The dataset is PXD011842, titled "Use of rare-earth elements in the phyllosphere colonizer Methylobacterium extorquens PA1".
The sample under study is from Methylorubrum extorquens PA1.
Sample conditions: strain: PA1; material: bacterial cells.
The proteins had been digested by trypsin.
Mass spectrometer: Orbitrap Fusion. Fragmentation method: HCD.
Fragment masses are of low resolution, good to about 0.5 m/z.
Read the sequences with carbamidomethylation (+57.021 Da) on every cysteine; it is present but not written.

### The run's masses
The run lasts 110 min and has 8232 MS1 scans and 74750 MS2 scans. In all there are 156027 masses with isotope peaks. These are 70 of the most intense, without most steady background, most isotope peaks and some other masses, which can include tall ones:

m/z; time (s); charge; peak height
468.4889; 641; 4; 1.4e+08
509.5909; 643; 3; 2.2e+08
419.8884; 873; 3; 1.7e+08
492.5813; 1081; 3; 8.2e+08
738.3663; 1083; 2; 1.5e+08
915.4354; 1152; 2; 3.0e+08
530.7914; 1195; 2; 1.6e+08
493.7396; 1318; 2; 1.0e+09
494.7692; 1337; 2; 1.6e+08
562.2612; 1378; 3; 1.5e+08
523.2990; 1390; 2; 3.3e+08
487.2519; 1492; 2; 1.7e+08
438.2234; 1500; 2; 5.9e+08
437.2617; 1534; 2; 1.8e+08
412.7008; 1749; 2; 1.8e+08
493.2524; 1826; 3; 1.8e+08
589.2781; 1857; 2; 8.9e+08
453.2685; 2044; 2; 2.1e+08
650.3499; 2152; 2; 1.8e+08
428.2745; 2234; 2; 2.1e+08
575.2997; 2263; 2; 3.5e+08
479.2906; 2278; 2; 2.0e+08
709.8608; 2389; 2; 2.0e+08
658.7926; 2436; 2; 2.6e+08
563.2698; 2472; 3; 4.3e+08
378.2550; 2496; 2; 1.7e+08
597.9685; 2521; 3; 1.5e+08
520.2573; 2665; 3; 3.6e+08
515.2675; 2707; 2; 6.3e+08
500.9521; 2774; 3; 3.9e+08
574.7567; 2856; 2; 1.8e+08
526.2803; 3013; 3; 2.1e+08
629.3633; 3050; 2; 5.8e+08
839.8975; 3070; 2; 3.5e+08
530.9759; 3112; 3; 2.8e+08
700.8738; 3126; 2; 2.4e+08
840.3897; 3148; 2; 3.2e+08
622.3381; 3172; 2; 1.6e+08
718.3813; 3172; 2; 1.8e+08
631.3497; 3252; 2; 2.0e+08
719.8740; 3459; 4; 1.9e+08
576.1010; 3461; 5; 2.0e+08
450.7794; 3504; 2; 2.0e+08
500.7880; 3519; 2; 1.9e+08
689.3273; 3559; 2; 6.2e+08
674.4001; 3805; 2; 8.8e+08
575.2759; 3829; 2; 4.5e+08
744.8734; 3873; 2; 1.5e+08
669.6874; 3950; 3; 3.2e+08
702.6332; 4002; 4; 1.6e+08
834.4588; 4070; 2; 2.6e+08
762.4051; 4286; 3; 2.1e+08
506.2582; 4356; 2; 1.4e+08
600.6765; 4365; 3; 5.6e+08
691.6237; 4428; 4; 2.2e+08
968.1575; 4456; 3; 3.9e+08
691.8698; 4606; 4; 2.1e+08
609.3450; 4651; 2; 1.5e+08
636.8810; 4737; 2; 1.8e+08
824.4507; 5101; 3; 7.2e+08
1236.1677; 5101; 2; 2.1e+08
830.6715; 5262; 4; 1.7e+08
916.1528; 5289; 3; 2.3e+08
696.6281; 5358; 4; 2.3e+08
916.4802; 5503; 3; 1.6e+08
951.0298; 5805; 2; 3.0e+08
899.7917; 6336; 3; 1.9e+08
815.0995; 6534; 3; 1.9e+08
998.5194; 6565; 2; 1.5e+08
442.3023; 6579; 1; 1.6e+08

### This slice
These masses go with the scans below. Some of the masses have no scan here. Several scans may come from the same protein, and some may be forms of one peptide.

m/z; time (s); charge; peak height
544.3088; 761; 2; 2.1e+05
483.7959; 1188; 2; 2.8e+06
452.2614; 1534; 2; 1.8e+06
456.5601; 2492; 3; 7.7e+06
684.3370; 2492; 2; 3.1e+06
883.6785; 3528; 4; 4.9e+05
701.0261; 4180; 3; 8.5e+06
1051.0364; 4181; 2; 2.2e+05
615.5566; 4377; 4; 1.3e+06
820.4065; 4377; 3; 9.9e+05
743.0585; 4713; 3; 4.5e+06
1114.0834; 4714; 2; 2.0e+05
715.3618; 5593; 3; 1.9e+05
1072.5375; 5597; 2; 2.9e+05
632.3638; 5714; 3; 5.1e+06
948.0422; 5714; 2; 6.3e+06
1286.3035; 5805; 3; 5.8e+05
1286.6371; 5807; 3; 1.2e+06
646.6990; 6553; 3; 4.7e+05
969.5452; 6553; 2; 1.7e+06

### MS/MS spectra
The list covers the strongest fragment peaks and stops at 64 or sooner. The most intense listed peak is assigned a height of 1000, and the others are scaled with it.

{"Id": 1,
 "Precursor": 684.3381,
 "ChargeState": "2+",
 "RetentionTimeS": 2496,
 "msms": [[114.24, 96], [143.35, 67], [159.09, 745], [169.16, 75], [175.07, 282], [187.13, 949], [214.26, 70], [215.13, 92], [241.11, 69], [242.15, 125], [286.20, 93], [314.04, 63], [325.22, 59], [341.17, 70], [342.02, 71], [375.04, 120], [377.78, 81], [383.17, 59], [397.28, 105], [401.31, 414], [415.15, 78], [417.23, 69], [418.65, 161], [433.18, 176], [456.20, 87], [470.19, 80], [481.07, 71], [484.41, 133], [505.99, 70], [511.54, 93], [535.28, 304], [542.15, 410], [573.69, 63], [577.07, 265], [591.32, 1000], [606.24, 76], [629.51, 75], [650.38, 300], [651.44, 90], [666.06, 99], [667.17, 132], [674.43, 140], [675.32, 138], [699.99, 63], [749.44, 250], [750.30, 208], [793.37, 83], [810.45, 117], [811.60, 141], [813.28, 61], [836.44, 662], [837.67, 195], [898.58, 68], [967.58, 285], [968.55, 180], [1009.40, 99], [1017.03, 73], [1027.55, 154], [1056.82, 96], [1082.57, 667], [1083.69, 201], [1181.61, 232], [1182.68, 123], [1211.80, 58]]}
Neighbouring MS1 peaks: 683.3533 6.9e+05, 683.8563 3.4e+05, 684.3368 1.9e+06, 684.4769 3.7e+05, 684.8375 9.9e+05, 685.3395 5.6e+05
Likeliest peptide: SVVDMSVDTMKR
Probability: 0.99
From: 4-hydroxy-tetrahydrodipicolinate synthase (dapA, A0AAX3WB87, Methylorubrum extorquens)
Peak annotations: a2 (159.09), b2-H2O (169.16), y1 (175.07), b2 (187.13), b3 (286.20), b4-H2O (383.17), b4 (401.31), y3-NH3 (417.23), y8++ (484.41), y4 (535.28), y9++ (542.15), y10++ (591.32), y5 (650.38), y5 isotope (651.44), y6 (749.44), y7 (836.44), y8 (967.58), y8 isotope (968.55), y9 (1082.57), y9 isotope (1083.69), y10 (1181.61), y10 isotope (1182.68)

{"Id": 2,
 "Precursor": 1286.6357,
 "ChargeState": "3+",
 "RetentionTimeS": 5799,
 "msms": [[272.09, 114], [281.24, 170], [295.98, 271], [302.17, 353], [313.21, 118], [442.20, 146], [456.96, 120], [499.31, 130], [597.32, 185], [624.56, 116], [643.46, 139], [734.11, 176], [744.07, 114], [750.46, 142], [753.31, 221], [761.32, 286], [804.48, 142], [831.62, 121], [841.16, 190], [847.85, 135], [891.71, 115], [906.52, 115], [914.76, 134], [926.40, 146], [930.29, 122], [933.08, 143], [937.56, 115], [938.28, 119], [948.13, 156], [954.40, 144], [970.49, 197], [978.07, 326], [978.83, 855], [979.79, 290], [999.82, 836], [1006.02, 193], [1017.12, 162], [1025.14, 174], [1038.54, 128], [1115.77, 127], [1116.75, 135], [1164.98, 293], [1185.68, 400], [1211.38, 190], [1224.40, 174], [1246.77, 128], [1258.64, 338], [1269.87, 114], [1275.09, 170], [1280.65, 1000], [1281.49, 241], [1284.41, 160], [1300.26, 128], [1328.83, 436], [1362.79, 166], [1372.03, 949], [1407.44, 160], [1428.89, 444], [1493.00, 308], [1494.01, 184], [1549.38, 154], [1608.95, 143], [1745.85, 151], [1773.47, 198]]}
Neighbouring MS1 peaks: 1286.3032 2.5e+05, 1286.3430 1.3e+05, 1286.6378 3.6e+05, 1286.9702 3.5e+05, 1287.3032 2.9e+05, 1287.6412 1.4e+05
Likeliest peptide: QALGEDFIQLSGEDATALGFN[Deamidated]AHGGVGCISVVSNVAPR
Probability: 0.75
From: 4-hydroxy-tetrahydrodipicolinate synthase (dapA, A0AAX3WB87, Methylorubrum extorquens), if the peptide is right
Peak annotations: y2 (272.09), b3 (313.21), y4 (442.20), b5 (499.31), b6-NH3 (597.32), y6 (643.46), b7 (761.32), y20++ (999.82), b22-H2O++ (1116.75), y12 (1258.64), p-H2O+++ (1280.65), y26++ (1300.26), y27++ (1328.83), y28++ (1372.03), y29++ (1428.89), y30++ (1493.00), y31++ (1549.38), y16 (1608.95), y35++ (1773.47)

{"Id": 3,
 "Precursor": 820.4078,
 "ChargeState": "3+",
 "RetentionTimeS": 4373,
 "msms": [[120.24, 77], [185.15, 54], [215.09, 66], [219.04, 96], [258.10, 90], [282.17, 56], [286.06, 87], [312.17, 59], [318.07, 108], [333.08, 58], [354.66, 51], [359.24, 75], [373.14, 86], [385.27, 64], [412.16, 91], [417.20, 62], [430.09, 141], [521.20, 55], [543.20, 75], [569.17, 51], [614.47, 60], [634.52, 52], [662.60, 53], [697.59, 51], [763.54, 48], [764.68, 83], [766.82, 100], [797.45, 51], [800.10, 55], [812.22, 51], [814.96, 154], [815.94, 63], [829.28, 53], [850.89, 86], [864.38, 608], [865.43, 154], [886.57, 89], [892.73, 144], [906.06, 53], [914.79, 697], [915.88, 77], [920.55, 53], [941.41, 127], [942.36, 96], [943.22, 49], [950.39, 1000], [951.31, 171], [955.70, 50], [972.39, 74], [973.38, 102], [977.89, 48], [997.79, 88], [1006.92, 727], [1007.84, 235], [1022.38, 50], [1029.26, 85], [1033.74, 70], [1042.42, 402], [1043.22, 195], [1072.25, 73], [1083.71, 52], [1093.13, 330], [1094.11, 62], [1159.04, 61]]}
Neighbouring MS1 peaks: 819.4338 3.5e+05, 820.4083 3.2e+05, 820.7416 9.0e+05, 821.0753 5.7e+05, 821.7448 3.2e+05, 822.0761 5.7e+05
Likeliest peptide: GSMTALATPFRDGEFDELAFRK
Probability: 0.90
From: 4-hydroxy-tetrahydrodipicolinate synthase (dapA, A0AAX3WB87, Methylorubrum extorquens)
Peak annotations: imm F (120.24), b3-H2O (258.10), y2-NH3 (286.06), y5++ (318.07), b4-H2O (359.24), b5-H2O (430.09), y4 (521.20), b6-H2O (543.20), y5 (634.52), y6 (763.54), y14++ (864.38), y15++ (914.79), y16++ (950.39), y17-H2O++ (997.79), y17++ (1006.92), y18++ (1042.42)

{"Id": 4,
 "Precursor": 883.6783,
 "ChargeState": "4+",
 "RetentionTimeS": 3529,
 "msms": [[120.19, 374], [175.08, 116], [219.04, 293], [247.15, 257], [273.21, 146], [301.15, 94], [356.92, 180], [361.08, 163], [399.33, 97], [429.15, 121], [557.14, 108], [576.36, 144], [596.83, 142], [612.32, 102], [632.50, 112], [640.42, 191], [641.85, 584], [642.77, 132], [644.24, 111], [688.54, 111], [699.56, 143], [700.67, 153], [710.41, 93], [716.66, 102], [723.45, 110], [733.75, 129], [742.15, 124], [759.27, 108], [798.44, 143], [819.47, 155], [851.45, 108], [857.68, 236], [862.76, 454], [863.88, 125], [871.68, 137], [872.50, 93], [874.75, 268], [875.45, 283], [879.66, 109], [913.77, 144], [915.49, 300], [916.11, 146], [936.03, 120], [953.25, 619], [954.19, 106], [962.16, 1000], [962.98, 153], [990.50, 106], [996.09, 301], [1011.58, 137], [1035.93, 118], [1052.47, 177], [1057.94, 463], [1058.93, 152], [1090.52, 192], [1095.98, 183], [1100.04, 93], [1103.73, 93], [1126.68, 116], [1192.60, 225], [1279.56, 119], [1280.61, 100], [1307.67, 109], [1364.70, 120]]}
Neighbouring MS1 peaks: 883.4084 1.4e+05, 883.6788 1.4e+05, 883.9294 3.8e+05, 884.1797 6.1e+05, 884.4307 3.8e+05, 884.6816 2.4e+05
Likeliest peptide: FVNWQIDQGTHALVPTGTTGESPTLSHTEHDR
Probability: 0.99
From: 4-hydroxy-tetrahydrodipicolinate synthase (dapA, A0AAX3WB87, Methylorubrum extorquens)
Peak annotations: imm F (120.19), y1 (175.08), a2 (219.04), b2 (247.15), y2-NH3 (273.21), b3 (361.08), y10++ (596.83), y11++ or y5-NH3 (640.42), y18+++ (641.85), b12++ (699.56), y16++ (862.76), a7 (875.45), y17++ (913.77), y26+++ (915.49), y27+++ or y18-H2O++ (953.25), y18++ (962.16), y28+++ (996.09), y19++ (1011.58), y29+++ (1057.94), y21++ (1103.73), y10 (1192.60), y11 (1279.56), y11 isotope (1280.61)

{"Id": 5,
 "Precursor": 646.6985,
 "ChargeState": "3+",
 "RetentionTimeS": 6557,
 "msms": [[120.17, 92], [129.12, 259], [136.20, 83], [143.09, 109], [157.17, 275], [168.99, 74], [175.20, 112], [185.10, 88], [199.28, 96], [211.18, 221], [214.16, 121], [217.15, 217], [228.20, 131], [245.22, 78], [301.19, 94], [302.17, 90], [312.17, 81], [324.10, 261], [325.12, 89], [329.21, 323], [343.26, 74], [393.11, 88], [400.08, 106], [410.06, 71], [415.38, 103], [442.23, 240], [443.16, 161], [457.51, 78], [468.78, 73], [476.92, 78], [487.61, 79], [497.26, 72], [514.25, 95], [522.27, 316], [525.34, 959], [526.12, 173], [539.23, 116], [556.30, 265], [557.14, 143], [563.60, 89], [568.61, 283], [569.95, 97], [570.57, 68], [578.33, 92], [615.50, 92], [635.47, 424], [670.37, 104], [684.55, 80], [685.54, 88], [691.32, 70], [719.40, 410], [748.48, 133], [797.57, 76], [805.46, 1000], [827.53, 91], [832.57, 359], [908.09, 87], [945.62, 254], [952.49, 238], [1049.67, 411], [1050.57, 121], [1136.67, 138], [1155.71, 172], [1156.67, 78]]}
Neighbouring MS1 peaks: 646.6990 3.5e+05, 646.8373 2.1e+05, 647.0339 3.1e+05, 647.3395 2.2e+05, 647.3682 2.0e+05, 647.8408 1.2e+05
Likeliest peptide: [Carbamyl]-AVNDAVGIPIIIYNIPGR
Probability: 0.85
From: 4-hydroxy-tetrahydrodipicolinate synthase (dapA, A0AAX3WB87, Methylorubrum extorquens)
Peak annotations: imm Y (136.20), y1-H2O (157.17), y1 (175.20), b2 (214.16), y3-NH3 (312.17), y3 (329.21), y4 (442.23), b5 (514.25), y5 (556.30), y10++ (578.33), b7 (670.37), y6 (719.40), y14++ (748.48), b15++ (805.46), y7 (832.57), y8 (945.62), y10 (1155.71), y10 isotope (1156.67)

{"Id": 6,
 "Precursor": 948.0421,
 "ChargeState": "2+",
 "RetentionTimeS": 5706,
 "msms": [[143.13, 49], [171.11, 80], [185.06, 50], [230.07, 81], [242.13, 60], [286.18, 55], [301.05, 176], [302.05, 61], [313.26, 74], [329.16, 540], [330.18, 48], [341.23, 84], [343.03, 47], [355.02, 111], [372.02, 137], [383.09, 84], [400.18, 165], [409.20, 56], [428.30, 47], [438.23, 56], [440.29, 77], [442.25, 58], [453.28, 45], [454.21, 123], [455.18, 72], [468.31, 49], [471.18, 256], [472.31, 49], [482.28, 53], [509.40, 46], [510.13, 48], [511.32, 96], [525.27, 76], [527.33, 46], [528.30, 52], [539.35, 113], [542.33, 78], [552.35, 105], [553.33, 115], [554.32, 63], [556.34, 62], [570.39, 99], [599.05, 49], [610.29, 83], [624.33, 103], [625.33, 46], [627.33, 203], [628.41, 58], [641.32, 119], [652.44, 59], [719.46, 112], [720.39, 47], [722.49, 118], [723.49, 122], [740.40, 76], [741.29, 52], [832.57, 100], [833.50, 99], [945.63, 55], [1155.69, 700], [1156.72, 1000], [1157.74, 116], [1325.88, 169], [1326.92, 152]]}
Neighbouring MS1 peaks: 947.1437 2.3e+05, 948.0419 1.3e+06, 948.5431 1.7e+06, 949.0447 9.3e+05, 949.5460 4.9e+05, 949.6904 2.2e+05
Relative to scan 5, the neutral mass is about 43.00 Da lighter. The peaks in common include that scan's y3, y4, y5, y6, y7, y8 and y10. Shifted by that mass: that scan's b2 to 171.11, b5 to 471.18, b7 to 627.33.
Likeliest peptide: AVNDAVGIPIIIYNIPGR
Probability: 0.99
From: 4-hydroxy-tetrahydrodipicolinate synthase (dapA, A0AAX3WB87, Methylorubrum extorquens)
Peak annotations: a2 (143.13), b2 (171.11), y3 (329.16), a4 (372.02), b4-NH3 (383.09), b4 (400.18), y4 (442.25), b5-H2O (453.28), b5-NH3 (454.21), b5 (471.18), b5 isotope (472.31), y5-NH3 (539.35), a6 (542.33), b6-H2O (552.35), b6-NH3 (553.33), y5 (556.34), b6 (570.39), b7-NH3 (610.29), b7 (627.33), b7 isotope (628.41), y6 (719.46), y6 isotope (720.39), b8-H2O (722.49), b8-NH3 (723.49), b8 (740.40), y7 (832.57), y8 (945.63), y10 (1155.69), y12 (1325.88), y12 isotope (1326.92)

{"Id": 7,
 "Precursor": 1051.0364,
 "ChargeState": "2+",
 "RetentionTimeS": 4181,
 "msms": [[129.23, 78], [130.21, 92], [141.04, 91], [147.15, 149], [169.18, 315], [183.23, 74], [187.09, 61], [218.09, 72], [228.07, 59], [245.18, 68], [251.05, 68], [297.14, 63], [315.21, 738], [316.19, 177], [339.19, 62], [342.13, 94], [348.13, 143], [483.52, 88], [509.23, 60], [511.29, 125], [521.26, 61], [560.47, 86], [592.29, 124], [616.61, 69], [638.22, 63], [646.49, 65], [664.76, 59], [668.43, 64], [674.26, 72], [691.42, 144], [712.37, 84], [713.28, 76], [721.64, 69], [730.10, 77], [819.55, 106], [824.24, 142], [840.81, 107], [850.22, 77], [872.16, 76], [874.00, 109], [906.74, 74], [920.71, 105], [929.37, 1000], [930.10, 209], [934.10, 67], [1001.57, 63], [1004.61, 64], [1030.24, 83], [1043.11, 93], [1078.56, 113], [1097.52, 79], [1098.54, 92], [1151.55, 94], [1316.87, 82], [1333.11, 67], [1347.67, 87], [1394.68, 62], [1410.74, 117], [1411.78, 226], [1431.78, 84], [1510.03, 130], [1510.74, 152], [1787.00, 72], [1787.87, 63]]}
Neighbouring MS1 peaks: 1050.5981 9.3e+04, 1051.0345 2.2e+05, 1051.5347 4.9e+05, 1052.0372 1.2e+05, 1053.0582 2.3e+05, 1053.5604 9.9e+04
Likeliest peptide: LMPLHVQMFYESNPVPAK
Probability: 0.99
From: 4-hydroxy-tetrahydrodipicolinate synthase (dapA, A0AAX3WB87, Methylorubrum extorquens)
Peak annotations: y1-H2O (129.23), y1 (147.15), y2 (218.09), b2 (245.18), y3-H2O (297.14), y3 (315.21), b3 (342.13), y5 (511.29), b5 (592.29), b6 (691.42), y7 (712.37), b7 (819.55), y14++ (824.24), y16++ (929.37), y9 (1004.61), b9 (1097.52), y10 (1151.55), y12 (1410.74), b15 (1787.00), b15 isotope (1787.87)

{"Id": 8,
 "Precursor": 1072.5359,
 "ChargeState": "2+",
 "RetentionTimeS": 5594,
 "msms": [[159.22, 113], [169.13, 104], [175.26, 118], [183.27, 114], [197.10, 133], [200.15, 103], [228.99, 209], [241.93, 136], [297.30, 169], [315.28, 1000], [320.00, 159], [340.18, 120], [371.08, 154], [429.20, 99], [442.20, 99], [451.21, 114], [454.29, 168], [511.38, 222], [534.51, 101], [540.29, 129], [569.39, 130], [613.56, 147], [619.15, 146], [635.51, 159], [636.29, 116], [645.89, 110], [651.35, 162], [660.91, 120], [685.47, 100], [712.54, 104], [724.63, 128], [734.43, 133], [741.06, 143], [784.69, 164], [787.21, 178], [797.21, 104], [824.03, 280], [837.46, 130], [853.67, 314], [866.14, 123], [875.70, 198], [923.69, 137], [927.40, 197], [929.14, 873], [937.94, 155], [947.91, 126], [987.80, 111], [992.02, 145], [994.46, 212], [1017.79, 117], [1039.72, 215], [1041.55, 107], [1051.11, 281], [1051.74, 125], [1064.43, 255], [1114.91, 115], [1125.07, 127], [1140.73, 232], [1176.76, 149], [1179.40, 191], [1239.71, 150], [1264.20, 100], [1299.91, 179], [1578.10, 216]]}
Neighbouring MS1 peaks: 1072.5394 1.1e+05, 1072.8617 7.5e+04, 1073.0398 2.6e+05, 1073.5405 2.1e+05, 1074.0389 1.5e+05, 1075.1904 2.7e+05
Compared with scan 7, the neutral mass is about 43.00 Da heavier. Shared peaks include scan 7's y3, y5, y7, y14++ and y16++. Moved by the same mass: scan 7's b5 to 635.51, b6 to 734.43, b9 to 1140.73.
Likeliest peptide: [Carbamyl]-LMPLHVQMFYESNPVPAK
Probability: 0.85
From: 4-hydroxy-tetrahydrodipicolinate synthase (dapA, A0AAX3WB87, Methylorubrum extorquens)
Peak annotations: y2-H2O (200.15), y3-H2O (297.30), y3 (315.28), y5 (511.38), b5 (635.51), y7 (712.54), b6 (734.43), y14++ (824.03), b14++ (866.14), y16++ (929.14), b9 (1140.73)

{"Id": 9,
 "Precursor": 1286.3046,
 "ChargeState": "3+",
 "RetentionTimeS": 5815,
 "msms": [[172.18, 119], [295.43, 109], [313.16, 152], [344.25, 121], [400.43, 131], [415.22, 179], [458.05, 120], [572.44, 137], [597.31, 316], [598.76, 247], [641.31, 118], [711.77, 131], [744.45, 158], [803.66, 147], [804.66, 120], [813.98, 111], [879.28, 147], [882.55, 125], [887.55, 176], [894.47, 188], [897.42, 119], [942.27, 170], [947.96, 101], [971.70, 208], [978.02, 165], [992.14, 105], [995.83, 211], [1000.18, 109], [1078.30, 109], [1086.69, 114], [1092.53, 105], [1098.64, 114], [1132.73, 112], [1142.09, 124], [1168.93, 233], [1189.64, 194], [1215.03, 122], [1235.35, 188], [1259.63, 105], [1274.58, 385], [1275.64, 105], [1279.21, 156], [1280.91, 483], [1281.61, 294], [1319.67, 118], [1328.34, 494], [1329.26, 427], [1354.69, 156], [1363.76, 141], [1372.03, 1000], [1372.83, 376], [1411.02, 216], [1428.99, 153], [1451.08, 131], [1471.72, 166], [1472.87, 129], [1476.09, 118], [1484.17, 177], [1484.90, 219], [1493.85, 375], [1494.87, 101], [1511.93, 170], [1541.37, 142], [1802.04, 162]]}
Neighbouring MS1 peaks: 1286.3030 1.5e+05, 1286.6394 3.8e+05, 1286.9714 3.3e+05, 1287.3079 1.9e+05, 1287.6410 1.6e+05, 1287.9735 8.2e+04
Likeliest peptide: QALGEDFIQLSGEDATALGFNAHGGVGCISVVSNVAPR
Probability: 0.90
From: 4-hydroxy-tetrahydrodipicolinate synthase (dapA, A0AAX3WB87, Methylorubrum extorquens)
Peak annotations: a2 or y3++ (172.18), b3 (313.16), b6-NH3 (597.31), y18++ (897.42), b10-NH3 (1098.64), y23++ (1142.09), y25++ (1235.35), b12 (1259.63), y27++ (1328.34), y28++ (1372.03), y15 (1471.72), y15 isotope (1472.87)

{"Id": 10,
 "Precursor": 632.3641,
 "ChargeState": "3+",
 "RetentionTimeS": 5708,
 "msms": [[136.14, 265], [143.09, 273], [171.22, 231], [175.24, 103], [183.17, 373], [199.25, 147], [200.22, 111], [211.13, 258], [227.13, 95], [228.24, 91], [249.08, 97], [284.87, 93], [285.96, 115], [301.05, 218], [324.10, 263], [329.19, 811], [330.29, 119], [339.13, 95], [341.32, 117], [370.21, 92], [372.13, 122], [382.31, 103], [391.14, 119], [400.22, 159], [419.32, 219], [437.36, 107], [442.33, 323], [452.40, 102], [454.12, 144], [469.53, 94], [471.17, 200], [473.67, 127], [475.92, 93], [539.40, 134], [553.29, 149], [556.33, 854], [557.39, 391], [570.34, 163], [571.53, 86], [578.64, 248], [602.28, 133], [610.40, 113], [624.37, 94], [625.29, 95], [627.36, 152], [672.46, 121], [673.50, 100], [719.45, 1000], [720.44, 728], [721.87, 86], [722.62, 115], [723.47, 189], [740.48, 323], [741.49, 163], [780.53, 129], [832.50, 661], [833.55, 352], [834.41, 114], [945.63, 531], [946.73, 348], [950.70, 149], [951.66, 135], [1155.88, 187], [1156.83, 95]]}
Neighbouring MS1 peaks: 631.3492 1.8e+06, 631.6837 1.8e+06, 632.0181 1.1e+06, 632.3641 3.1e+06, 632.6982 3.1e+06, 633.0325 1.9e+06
The same neutral mass as scan 6, at another charge and at about the same time. Recurring here: scan 6's b8, y3, y4, y5, y6, y7, y8 and y10.
Likeliest peptide: AVNDAVGIPIIIYNIPGR
Probability: 0.99
From: 4-hydroxy-tetrahydrodipicolinate synthase (dapA, A0AAX3WB87, Methylorubrum extorquens)
Peak annotations: imm Y (136.14), a2 or b3++ (143.09), b2 (171.22), y1 (175.24), y3 (329.19), b4-H2O (382.31), b4 (400.22), b9++ (419.32), y4 (442.33), b5 (471.17), b10++ (475.92), b6-NH3 (553.29), y5 (556.33), y5 isotope (557.39), b6 (570.34), y10++ (578.64), b7 (627.36), y6 (719.45), b8 (740.48), b8 isotope (741.49), y7 (832.50), y7 isotope (833.55), y8 (945.63), y8 isotope (946.73), b10 (950.70), y10 (1155.88), y10 isotope (1156.83)

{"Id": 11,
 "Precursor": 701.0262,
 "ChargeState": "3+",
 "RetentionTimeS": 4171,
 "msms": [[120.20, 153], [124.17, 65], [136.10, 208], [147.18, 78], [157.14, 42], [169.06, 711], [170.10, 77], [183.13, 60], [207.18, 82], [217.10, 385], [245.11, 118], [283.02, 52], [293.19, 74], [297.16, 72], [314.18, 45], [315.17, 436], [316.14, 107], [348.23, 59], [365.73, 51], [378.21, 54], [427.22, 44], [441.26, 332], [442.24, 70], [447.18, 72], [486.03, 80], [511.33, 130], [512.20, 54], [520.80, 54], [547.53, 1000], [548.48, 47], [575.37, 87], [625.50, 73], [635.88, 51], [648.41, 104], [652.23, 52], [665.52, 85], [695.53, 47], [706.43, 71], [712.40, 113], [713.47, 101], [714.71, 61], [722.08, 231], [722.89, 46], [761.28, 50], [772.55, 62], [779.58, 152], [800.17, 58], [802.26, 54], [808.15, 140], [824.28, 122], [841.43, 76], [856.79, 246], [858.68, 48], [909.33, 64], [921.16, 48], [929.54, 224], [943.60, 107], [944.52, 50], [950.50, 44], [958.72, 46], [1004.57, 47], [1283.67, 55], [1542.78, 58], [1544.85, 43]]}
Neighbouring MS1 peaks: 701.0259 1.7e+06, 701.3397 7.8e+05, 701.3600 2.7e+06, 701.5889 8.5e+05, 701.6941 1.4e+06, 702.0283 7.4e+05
Same neutral mass as scan 7, in a different charge state and at about the same time. Shared peaks include scan 7's b2, y1, y3, y5, y7 and y9.
Likeliest peptide: LMPLHVQMFYESNPVPAK
Probability: 0.99
From: 4-hydroxy-tetrahydrodipicolinate synthase (dapA, A0AAX3WB87, Methylorubrum extorquens)
Peak annotations: imm F (120.20), imm Y (136.10), y1 (147.18), a2 (217.10), b2 (245.11), a3 (314.18), y3 (315.17), y5 (511.33), y5 isotope (512.20), y6 (625.50), y7 (712.40), y14++ or y8-NH3 (824.28), y8 (841.43), b8 (950.50), y9 (1004.57)

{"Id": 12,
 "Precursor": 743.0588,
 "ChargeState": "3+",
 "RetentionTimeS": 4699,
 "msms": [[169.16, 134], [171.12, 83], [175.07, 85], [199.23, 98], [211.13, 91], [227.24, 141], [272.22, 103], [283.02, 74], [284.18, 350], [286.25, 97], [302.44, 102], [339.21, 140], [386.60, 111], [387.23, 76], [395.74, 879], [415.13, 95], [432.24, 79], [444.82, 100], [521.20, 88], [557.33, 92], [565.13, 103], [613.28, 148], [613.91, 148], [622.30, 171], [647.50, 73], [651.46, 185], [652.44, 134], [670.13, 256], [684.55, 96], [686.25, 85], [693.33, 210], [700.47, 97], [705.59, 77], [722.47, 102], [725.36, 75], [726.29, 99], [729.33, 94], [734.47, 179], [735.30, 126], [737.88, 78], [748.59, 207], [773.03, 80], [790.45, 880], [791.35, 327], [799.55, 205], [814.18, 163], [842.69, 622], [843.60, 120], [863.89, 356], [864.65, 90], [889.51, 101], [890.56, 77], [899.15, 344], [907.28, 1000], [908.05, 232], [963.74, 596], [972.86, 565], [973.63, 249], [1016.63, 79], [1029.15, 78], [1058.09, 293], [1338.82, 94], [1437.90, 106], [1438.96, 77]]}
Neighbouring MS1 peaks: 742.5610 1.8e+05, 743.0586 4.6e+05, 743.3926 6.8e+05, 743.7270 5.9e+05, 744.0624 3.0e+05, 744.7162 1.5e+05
Likeliest peptide: LGLMSEEVRLPLVPATEGCR
Probability: 0.99
From: 4-hydroxy-tetrahydrodipicolinate synthase (dapA, A0AAX3WB87, Methylorubrum extorquens)
Peak annotations: b2 (171.12), y1 (175.07), b3 (284.18), a4 (387.23), y7++ (395.74), b4 (415.13), y4 (521.20), b10++ (565.13), b11++ or b6-H2O (613.28), y5 (622.30), b12++ (670.13), y6 (693.33), y19+++ (705.59), y13-H2O++ (725.36), y13++ (734.47), y7 (790.45), y7 isotope (791.35), y15++ (863.89), y8 (889.51), y16++ (907.28), y17-H2O++ (963.74), y17++ (972.86), y18++ (1029.15), b12 (1338.82), b13 (1437.90), b13 isotope (1438.96)

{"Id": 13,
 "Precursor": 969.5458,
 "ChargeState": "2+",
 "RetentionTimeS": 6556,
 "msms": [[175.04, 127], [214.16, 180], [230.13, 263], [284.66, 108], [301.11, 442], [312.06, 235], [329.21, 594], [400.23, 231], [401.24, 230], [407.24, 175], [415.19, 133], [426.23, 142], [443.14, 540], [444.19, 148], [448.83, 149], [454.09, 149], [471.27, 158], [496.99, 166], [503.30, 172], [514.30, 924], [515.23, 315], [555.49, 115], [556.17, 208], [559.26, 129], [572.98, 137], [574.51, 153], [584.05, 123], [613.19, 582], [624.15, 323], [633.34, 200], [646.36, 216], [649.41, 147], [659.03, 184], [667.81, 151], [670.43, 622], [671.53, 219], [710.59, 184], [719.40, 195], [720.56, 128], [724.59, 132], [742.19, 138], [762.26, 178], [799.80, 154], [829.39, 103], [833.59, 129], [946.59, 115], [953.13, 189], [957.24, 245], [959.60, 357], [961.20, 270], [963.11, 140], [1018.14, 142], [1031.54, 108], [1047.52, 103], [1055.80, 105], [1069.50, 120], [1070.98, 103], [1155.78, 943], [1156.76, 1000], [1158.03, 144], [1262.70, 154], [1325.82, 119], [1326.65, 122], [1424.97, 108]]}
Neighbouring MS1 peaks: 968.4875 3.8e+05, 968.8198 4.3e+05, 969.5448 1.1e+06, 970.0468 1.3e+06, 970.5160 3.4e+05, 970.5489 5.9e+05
The same neutral mass as scan 5, in a different charge state and at about the same time. The peaks in common include scan 5's b2, b5, b7, y1, y3, y5, y6 and y10.
Likeliest peptide: [Carbamyl]-AVNDAVGIPIIIYNIPGR
Probability: 0.90
From: 4-hydroxy-tetrahydrodipicolinate synthase (dapA, A0AAX3WB87, Methylorubrum extorquens)
Peak annotations: y1 (175.04), b2 (214.16), y3 (329.21), a4 (415.19), b4-NH3 (426.23), b4 (443.14), b4 isotope (444.19), b5 (514.30), b5 isotope (515.23), y5 (556.17), b6 (613.19), b7 (670.43), b7 isotope (671.53), y6 (719.40), y10 (1155.78), y12 (1325.82), y12 isotope (1326.65), y13 (1424.97)

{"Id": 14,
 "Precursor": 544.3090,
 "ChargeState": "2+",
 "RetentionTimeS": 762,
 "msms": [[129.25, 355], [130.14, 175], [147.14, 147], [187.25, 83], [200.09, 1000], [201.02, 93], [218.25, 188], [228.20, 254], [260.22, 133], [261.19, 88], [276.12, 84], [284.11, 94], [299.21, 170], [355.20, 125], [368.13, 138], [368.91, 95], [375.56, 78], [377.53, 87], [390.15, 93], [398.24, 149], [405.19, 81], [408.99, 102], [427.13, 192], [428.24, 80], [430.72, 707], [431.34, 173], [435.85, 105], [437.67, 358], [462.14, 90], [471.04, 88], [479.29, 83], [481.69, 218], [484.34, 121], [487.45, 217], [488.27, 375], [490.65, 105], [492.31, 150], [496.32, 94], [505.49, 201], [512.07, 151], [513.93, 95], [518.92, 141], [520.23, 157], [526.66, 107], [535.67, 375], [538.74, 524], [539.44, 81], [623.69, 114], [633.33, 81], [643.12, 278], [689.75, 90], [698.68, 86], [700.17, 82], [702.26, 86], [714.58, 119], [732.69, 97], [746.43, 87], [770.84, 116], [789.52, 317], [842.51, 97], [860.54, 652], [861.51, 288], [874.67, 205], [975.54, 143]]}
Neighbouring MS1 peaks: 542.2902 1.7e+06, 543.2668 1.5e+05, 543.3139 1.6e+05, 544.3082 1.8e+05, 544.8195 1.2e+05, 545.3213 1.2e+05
Likeliest peptide: NIAGVKDATAK
Probability: 0.99
From: 4-hydroxy-tetrahydrodipicolinate synthase (dapA, A0AAX3WB87, Methylorubrum extorquens)
Peak annotations: y1-H2O (129.25), y1 (147.14), a2 or y2-H2O (200.09), y2 (218.25), b2 (228.20), b3 (299.21), y4 (390.15), y9++ (430.72), y5-NH3 (488.27), p-H2O++ (535.67), y6 (633.33), y8 (789.52), y9-H2O or a9 (842.51), y9 (860.54), y9 isotope (861.51)

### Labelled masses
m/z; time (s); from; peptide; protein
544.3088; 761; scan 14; NIAGVKDATAK; dapA
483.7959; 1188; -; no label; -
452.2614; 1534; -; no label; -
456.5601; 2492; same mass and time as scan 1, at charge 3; SVVDMSVDTMKR; dapA
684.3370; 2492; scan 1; SVVDMSVDTMKR; dapA
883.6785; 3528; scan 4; FVNWQIDQGTHALVPTGTTGESPTLSHTEHDR; dapA
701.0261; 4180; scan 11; LMPLHVQMFYESNPVPAK; dapA
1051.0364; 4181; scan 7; LMPLHVQMFYESNPVPAK; dapA
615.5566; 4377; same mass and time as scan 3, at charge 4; GSMTALATPFRDGEFDELAFRK; dapA
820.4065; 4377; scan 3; GSMTALATPFRDGEFDELAFRK; dapA
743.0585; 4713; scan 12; LGLMSEEVRLPLVPATEGCR; dapA
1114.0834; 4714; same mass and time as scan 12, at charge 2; LGLMSEEVRLPLVPATEGCR; dapA
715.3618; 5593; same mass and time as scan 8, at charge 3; [Carbamyl]-LMPLHVQMFYESNPVPAK; dapA
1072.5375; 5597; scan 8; [Carbamyl]-LMPLHVQMFYESNPVPAK; dapA
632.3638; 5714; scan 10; AVNDAVGIPIIIYNIPGR; dapA
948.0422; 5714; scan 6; AVNDAVGIPIIIYNIPGR; dapA
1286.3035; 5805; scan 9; QALGEDFIQLSGEDATALGFNAHGGVGCISVVSNVAPR; dapA
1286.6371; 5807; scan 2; QALGEDFIQLSGEDATALGFN[Deamidated]AHGGVGCISVVSNVAPR (uncertain); dapA, if the peptide is right
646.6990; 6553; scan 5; [Carbamyl]-AVNDAVGIPIIIYNIPGR; dapA
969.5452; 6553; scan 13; [Carbamyl]-AVNDAVGIPIIIYNIPGR; dapA

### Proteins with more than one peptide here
- Scans 1, 3, 4, 5, 6, 7, 8, 9, 10, 11, 12, 13 and 14: 8 peptides of 4-hydroxy-tetrahydrodipicolinate synthase (dapA, A0AAX3WB87, Methylorubrum extorquens). These scans cover residues 10-63, 126-155, 161-171, 180-217, 241-258 and 264-283 of its 296 residues. Scan 2 may belong here too.